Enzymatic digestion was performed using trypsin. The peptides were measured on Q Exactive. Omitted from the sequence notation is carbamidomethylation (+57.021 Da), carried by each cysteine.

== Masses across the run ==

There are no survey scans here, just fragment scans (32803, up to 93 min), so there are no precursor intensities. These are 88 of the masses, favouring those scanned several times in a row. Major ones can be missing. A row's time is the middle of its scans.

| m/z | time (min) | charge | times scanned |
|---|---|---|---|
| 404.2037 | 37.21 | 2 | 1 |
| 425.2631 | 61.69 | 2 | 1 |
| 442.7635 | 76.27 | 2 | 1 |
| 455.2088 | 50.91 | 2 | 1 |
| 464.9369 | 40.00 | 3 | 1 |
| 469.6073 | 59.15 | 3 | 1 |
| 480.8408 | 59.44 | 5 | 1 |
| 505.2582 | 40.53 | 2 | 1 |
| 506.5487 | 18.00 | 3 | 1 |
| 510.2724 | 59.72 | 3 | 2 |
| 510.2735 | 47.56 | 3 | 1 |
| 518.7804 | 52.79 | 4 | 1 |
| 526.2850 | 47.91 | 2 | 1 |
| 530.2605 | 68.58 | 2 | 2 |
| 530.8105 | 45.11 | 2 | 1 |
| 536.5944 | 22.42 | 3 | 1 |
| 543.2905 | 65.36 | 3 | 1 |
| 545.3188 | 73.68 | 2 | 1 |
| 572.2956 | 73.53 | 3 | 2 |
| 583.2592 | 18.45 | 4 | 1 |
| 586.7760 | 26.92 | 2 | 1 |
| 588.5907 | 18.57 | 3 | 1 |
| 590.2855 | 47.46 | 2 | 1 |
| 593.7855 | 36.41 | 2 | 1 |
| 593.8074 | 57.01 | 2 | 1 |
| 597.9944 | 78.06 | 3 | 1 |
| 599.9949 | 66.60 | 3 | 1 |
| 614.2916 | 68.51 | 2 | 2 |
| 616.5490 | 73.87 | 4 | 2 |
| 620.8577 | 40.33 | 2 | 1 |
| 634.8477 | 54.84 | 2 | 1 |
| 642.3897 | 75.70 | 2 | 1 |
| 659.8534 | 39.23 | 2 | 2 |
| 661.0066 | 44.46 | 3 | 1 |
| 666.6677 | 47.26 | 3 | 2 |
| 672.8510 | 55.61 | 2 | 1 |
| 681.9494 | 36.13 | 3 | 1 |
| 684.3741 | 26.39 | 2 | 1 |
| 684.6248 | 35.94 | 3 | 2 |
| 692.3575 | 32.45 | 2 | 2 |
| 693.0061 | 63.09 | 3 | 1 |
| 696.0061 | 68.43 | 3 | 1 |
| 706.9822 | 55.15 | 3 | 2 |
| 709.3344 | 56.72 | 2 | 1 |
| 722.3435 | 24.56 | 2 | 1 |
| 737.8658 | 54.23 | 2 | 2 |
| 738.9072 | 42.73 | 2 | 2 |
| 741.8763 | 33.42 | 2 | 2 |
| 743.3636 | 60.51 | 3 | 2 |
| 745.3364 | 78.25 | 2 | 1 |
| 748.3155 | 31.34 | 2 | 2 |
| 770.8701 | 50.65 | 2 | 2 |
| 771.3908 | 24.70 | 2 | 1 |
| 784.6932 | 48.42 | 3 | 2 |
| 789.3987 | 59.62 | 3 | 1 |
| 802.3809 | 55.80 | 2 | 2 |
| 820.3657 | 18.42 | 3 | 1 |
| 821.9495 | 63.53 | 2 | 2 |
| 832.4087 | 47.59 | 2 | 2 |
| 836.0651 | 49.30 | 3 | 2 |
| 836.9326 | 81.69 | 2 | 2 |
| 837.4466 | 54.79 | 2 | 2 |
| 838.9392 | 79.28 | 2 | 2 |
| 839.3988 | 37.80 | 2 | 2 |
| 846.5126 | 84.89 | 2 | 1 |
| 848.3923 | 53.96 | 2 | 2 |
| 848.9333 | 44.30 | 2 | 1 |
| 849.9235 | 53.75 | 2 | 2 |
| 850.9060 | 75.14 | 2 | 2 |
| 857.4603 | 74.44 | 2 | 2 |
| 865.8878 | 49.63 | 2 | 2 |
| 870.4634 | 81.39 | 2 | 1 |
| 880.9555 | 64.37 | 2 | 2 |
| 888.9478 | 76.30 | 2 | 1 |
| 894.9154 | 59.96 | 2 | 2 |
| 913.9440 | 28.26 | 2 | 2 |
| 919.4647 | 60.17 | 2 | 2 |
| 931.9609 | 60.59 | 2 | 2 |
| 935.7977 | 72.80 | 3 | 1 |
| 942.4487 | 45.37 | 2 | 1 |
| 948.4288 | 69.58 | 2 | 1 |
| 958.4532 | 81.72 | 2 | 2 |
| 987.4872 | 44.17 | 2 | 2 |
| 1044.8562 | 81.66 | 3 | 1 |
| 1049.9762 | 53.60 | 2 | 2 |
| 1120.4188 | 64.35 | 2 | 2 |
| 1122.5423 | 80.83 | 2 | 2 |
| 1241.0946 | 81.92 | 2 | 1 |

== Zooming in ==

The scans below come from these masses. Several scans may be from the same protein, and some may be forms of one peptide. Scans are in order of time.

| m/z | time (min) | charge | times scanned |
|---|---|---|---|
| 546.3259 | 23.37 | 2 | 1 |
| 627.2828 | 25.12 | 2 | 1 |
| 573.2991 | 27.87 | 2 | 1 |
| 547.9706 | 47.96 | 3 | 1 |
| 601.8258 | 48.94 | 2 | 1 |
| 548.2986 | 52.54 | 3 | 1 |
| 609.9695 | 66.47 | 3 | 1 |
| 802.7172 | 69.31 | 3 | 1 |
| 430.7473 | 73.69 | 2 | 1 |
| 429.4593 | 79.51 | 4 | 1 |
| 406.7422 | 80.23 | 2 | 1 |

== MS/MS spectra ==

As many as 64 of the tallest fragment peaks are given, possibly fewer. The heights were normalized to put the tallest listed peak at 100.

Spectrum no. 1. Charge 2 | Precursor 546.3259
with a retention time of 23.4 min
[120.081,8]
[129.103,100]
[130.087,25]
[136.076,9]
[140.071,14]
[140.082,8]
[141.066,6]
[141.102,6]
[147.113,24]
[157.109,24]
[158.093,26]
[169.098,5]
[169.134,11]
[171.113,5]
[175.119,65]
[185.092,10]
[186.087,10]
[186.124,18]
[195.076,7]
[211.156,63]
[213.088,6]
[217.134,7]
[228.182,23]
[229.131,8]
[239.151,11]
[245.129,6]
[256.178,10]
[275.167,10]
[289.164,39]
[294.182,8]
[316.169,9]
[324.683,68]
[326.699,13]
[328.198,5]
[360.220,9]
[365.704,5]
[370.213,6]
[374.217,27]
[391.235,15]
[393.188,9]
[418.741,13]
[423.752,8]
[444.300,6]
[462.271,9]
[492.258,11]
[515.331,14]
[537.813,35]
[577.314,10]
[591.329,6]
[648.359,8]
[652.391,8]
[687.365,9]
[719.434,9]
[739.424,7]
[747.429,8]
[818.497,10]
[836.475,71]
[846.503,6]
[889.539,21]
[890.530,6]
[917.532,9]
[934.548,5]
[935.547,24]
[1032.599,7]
Interpreted peaks:
175.119  y(1)
515.331  y(5)
652.391  y(6)
326.699  y(6)++
739.424  y(7)
370.213  y(7)++
836.475  y(8)
418.741  y(8)++
935.547  y(9)
256.178  b(2)
289.164  b(5)++
648.359  b(6)
324.683  b(6)++
747.429  b(7)
374.217  b(7)++
846.503  b(8)
423.752  b(8)++
917.532  b(9)
157.109  y(1)-H2O
158.093  y(1)-NH3
229.131  y(2)-NH3
328.198  y(3)-NH3
239.151  b(2)-NH3
316.169  b(6)-NH3++
365.704  b(7)-NH3++
228.182  a(2)
719.434  a(7)
818.497  a(8)
889.539  a(9)
537.813  precursor-NH3++
171.113  int(AV)
185.092  int(PS)
393.188  int(PSHA)
492.258  int(PSHAV)
591.329  int(PSHAVV)
Interpretation: RVPSHAVVAR (almost certain, 99%)

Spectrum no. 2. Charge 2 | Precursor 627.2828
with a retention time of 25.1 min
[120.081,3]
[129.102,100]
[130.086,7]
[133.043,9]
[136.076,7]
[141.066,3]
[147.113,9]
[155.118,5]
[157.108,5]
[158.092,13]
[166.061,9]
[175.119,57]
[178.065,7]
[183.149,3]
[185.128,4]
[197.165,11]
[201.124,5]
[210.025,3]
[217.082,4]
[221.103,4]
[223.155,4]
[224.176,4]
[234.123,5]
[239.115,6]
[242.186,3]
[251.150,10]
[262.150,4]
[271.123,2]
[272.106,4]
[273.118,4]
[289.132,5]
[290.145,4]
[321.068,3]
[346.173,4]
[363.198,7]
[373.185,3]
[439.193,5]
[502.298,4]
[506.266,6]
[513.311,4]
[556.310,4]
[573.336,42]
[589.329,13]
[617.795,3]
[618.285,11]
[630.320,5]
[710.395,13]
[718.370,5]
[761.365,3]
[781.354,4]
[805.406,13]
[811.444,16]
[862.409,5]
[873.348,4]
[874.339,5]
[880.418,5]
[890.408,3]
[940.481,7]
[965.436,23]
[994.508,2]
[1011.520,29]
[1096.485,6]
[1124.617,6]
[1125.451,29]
Interpreted peaks:
175.119  y(1)
290.145  y(2)
502.298  y(4)
589.329  y(5)
718.370  y(6)
805.406  y(7)
965.436  y(8)
1125.451  y(9)
289.132  b(2)
157.108  y(1)-H2O
158.092  y(1)-NH3
273.118  y(2)-NH3
271.123  b(2)-H2O
272.106  b(2)-NH3
618.285  precursor-H2O++
133.043  Imm-C(cam)
Interpretation: KCCSESLVDR (almost certain, 99%)

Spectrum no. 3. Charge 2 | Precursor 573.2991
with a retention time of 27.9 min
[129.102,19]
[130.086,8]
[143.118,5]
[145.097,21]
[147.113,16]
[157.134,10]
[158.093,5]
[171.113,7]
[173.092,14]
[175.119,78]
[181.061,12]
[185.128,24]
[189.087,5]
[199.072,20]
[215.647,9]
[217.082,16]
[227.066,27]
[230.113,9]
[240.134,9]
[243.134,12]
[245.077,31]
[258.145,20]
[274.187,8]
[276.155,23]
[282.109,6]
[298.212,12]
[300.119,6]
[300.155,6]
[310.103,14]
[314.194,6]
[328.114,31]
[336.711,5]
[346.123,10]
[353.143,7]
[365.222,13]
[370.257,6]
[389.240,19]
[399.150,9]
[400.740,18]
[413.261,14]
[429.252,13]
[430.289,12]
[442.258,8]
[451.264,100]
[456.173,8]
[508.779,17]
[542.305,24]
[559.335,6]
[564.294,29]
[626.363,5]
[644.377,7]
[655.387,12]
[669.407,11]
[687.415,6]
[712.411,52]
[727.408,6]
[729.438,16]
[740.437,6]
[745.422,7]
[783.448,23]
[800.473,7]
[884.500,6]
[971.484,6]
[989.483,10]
Interpreted peaks:
175.119  y(1)
430.289  y(3)
559.335  y(4)
336.711  y(5)++
729.438  y(6)
365.222  y(6)++
800.473  y(7)
400.740  y(7)++
451.264  y(8)++
508.779  y(9)++
245.077  b(2)
346.123  b(3)
971.484  b(9)
158.093  y(1)-NH3
314.194  y(2)-NH3
413.261  y(3)-NH3
542.305  y(4)-NH3
655.387  y(5)-NH3
712.411  y(6)-NH3
783.448  y(7)-NH3
884.500  y(8)-NH3
442.258  y(8)-H2O++
227.066  b(2)-H2O
328.114  b(3)-H2O
399.150  b(4)-H2O
456.173  b(5)-H2O
217.082  a(2)
564.294  precursor-H2O++
143.118  int(GL-CO)
145.097  int(TA-CO)
171.113  int(GL)
173.092  int(TA)
230.113  int(TAG)
243.134  int(LE)
300.155  int(GLE)
Interpretation: EDTAGLEVRR (almost certain, 99%)

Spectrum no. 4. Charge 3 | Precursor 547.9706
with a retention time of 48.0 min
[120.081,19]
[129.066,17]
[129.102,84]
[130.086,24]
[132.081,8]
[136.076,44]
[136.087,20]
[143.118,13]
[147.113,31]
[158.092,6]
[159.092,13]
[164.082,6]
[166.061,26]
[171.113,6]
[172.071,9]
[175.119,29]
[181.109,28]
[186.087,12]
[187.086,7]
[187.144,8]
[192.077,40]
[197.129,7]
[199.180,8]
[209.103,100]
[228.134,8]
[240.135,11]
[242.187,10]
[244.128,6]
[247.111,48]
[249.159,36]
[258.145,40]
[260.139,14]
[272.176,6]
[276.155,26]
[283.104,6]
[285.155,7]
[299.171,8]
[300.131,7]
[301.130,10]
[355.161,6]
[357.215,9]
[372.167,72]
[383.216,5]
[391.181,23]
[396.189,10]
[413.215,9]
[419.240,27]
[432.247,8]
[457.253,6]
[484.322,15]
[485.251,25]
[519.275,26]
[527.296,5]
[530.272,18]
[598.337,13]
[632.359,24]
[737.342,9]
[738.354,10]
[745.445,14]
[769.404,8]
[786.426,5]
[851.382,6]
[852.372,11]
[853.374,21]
Interpreted peaks:
147.113  y(1)
276.155  y(2)
391.181  y(3)
519.275  y(4)
260.139  y(4)++
632.359  y(5)
745.445  y(6)
209.103  b(2)
372.167  b(3)
485.251  b(4)
598.337  b(5)
769.404  b(7)
129.102  y(1)-H2O
130.086  y(1)-NH3
258.145  y(2)-H2O
187.086  y(3)-H2O++
457.253  y(8)-NH3++
181.109  a(2)
158.092  int(GQ-CO)
172.071  int(NG)
186.087  int(GQ)
228.134  int(LN)
242.187  int(LK)
244.128  int(KD)
285.155  int(LNG)
299.171  int(GQI)
300.131  int(NGQ)
301.130  int(HY)
357.215  int(LKD)
413.215  int(LNGQ)
527.296  int(HYIL)
136.076  Imm-Y
Interpretation: AHYILNGQILKDEK (almost certain, 99%)

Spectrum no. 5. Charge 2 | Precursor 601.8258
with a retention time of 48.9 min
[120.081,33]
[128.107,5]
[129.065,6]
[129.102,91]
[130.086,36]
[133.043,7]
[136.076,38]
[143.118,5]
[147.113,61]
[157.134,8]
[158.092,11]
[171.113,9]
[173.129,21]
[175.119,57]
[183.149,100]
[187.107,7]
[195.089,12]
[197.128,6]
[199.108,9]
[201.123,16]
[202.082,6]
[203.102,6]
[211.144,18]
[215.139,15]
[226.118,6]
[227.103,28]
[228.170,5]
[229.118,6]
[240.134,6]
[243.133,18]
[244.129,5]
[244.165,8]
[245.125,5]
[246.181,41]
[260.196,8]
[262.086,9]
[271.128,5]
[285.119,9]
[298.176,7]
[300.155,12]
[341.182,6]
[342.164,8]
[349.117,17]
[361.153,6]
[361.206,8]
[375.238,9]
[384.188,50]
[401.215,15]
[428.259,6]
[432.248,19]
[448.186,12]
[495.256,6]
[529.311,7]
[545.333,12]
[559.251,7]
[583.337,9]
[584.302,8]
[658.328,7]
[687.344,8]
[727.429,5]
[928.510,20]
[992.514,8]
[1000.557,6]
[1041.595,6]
Interpreted peaks:
147.113  y(1)
246.181  y(2)
361.206  y(3)
432.248  y(4)
545.333  y(5)
992.514  y(9)
211.144  b(2)
298.176  b(3)
559.251  b(5)
658.328  b(6)
129.102  y(1)-H2O
130.086  y(1)-NH3
228.170  y(2)-H2O
928.510  y(9)-CH4SO
1041.595  y(10)-CH4SO
495.256  b(5)-CH4SO
183.149  a(2)
300.155  int(IAD)
349.117  int(SNM[Oxidation])
361.153  int(NM[Oxidation]V)
448.186  int(SNM[Oxidation]V)
Interpretation: PISNM[Oxidation]VIADVK (almost certain, 99%)

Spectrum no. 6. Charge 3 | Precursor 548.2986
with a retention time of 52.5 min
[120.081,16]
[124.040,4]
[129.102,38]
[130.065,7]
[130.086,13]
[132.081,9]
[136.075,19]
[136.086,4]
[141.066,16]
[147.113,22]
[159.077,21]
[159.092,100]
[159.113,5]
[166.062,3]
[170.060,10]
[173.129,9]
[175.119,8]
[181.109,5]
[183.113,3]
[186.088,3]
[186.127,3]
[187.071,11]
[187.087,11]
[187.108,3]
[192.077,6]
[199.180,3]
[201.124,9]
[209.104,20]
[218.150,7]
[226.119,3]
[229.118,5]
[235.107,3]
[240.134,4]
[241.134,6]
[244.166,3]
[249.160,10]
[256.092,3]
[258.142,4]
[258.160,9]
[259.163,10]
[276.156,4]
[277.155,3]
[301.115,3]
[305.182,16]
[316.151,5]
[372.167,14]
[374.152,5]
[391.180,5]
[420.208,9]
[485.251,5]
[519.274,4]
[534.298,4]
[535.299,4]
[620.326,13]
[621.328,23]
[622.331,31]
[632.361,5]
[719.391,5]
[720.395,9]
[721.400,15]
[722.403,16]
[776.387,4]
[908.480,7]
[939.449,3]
Compared with scan 4, the neutral mass is about 0.98 Da heavier. Recurring here: scan 4's b(2), b(3), b(4), y(1), y(2), y(3), y(4) and y(5).
Interpreted peaks:
147.113  y(1)
276.156  y(2)
391.180  y(3)
519.274  y(4)
632.361  y(5)
209.104  b(2)
372.167  b(3)
485.251  b(4)
129.102  y(1)-H2O
130.086  y(1)-NH3
258.142  y(2)-H2O
374.152  y(3)-NH3
187.087  y(3)-H2O++
181.109  a(2)
301.115  int(N[Deamidated]GQ)
136.075  Imm-Y
Interpretation: AHYILN[Deamidated]GQILKDEK (highly likely, 85%); else anything else (less likely, 15%)

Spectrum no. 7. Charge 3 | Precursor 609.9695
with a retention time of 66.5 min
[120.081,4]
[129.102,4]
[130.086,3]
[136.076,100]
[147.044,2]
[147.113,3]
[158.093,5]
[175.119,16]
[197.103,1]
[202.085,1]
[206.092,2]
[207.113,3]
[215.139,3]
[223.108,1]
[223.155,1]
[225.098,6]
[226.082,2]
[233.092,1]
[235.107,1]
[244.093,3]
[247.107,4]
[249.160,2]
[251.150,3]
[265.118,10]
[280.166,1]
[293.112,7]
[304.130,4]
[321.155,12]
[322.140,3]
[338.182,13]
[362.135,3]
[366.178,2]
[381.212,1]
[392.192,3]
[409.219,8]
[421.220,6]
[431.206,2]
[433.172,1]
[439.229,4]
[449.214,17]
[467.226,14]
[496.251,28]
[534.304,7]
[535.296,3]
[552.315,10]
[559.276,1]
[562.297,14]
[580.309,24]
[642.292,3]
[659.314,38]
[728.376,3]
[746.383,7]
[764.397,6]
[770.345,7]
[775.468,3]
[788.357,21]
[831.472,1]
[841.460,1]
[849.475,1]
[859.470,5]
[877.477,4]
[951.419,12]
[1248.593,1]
Interpreted peaks:
175.119  y(1)
338.182  y(2)
409.219  y(3)
496.251  y(4)
659.314  y(5)
788.357  y(6)
951.419  y(7)
1248.593  y(10)
467.226  b(4)
580.309  b(5)
764.397  b(7)
877.477  b(8)
158.093  y(1)-NH3
321.155  y(2)-NH3
392.192  y(3)-NH3
642.292  y(5)-NH3
770.345  y(6)-H2O
449.214  b(4)-H2O
562.297  b(5)-H2O
746.383  b(7)-H2O
859.470  b(8)-H2O
215.139  a(2)
439.229  a(4)
552.315  a(5)
197.103  int(SH-CO)
207.113  int(AY-CO)
223.155  int(HL-CO)
225.098  int(SH)
235.107  int(AY)
251.150  int(HL)
265.118  int(YE-CO)
293.112  int(YE)
304.130  int(YSA-H2O)
322.140  int(YSA)
136.076  Imm-Y
Interpretation: ELSHLPSLYEYSAYR (almost certain, 99%)

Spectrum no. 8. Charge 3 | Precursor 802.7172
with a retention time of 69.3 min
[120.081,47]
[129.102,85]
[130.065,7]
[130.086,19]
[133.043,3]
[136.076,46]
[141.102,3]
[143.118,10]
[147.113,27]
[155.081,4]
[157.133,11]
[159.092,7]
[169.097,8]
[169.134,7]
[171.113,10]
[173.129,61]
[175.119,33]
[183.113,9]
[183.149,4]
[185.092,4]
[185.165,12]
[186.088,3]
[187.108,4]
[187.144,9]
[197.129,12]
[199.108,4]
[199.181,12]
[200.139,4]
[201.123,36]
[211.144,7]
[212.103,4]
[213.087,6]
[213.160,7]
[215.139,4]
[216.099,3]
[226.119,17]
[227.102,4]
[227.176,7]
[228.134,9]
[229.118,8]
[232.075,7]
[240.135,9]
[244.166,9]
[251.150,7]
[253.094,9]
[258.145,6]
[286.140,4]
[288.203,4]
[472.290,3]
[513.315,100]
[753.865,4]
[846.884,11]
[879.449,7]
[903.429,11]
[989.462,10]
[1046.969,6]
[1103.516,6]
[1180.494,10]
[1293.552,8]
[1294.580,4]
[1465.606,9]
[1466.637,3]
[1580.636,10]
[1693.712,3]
Interpreted peaks:
175.119  y(1)
288.203  y(2)
513.315  y(4)
753.865  y(12)++
846.884  y(14)++
903.429  y(15)++
989.462  y(17)++
1046.969  y(18)++
1103.516  y(19)++
201.123  b(2)
183.113  b(2)-H2O
173.129  a(2)
143.118  int(IG-CO)
171.113  int(IG)
185.092  int(DP-CO)
186.088  int(NA)
199.181  int(LL-CO)
213.087  int(DP)
226.119  int(PQ)
227.176  int(LL)
229.118  int(LN[Deamidated])
286.140  int(LN[Deamidated]G)
133.043  Imm-C(cam)
136.076  Imm-Y
Interpretation: SLLN[Deamidated]GDIGECRDNAYVDPQLR (more likely than not, 70%); else anything else (less likely, 30%)

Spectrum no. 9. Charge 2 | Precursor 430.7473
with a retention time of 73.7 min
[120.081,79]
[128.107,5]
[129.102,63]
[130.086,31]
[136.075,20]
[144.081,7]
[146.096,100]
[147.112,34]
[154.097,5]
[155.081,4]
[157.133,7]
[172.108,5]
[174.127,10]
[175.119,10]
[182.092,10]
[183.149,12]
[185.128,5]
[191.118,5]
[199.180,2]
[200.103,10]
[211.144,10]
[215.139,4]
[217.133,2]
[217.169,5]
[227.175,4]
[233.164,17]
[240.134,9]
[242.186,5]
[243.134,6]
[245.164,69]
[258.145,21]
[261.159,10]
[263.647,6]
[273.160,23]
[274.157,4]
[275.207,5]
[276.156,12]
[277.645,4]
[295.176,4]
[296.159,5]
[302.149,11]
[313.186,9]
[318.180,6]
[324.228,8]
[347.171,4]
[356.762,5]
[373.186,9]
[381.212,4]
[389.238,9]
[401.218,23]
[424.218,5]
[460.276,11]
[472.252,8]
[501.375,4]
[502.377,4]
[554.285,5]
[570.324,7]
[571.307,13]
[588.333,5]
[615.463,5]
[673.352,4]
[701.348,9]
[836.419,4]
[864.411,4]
Interpreted peaks:
147.112  y(1)
276.156  y(2)
389.238  y(3)
460.276  y(4)
588.333  y(5)
273.160  b(2)
401.218  b(3)
472.252  b(4)
129.102  y(1)-H2O
130.086  y(1)-NH3
258.145  y(2)-H2O
570.324  y(5)-H2O
571.307  y(5)-NH3
245.164  a(2)
157.133  int(AL-CO)
172.108  int(QA-CO)
185.128  int(AL)
200.103  int(QA)
215.139  int(LE-CO)
243.134  int(LE)
313.186  int(QAL)
347.171  int(FQA)
120.081  Imm-F
Interpretation: [Delta:H(2)C(2)]-VFQALEK (highly likely, 85%); else anything else (less likely, 15%)

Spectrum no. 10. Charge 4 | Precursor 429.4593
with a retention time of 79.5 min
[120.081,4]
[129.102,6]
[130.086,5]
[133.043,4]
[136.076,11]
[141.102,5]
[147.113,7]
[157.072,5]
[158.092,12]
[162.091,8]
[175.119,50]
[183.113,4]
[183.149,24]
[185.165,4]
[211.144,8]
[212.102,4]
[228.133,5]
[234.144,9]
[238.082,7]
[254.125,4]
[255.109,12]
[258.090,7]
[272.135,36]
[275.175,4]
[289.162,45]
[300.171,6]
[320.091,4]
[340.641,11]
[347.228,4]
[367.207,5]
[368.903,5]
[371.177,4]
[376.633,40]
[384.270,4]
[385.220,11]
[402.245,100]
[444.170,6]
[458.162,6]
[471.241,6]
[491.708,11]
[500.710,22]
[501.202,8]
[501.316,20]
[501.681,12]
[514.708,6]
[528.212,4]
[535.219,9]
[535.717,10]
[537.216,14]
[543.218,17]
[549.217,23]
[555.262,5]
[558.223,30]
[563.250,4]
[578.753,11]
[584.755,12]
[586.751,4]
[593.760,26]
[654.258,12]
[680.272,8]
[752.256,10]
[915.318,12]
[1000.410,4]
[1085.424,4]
Interpreted peaks:
147.113  y(1)
234.144  y(2)
347.228  y(3)
228.133  b(2)
129.102  y(1)-H2O
130.086  y(1)-NH3
136.076  Imm-Y
Interpretation: LNYKSEEEYPDLSK (highly likely, 90%)

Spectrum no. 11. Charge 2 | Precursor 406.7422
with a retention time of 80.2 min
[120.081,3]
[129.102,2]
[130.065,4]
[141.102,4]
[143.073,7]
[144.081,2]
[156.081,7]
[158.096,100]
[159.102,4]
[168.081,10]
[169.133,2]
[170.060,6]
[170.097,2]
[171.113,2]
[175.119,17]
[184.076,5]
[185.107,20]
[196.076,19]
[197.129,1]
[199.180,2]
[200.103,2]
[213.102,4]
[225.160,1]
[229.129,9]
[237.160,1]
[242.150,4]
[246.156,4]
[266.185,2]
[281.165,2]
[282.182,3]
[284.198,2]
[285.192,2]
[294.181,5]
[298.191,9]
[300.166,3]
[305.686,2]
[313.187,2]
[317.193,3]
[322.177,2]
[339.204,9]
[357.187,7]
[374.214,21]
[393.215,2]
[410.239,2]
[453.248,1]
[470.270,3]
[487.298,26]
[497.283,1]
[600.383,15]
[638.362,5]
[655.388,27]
Interpreted peaks:
175.119  y(1)
246.156  y(2)
171.113  b(2)
357.187  b(3)
470.270  b(4)
638.362  b(6)
229.129  y(2)-NH3
Interpretation: GLWLPAR (about even, 60%); else LREAPAR (less likely, 5%); else anything else (less likely, 35%)
The fragments do not clearly separate these candidates.

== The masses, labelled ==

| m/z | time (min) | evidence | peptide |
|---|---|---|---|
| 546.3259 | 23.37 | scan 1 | RVPSHAVVAR |
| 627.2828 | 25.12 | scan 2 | KCCSESLVDR |
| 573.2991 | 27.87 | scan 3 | EDTAGLEVRR |
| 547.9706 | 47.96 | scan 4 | AHYILNGQILKDEK |
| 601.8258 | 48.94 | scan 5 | PISNM[Oxidation]VIADVK |
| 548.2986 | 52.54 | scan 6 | AHYILN[Deamidated]GQILKDEK |
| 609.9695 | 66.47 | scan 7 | ELSHLPSLYEYSAYR |
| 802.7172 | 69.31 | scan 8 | SLLN[Deamidated]GDIGECRDNAYVDPQLR (uncertain) |
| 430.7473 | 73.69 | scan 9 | [Delta:H(2)C(2)]-VFQALEK |
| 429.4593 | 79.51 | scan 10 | LNYKSEEEYPDLSK |
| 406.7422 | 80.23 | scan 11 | GLWLPAR (uncertain) |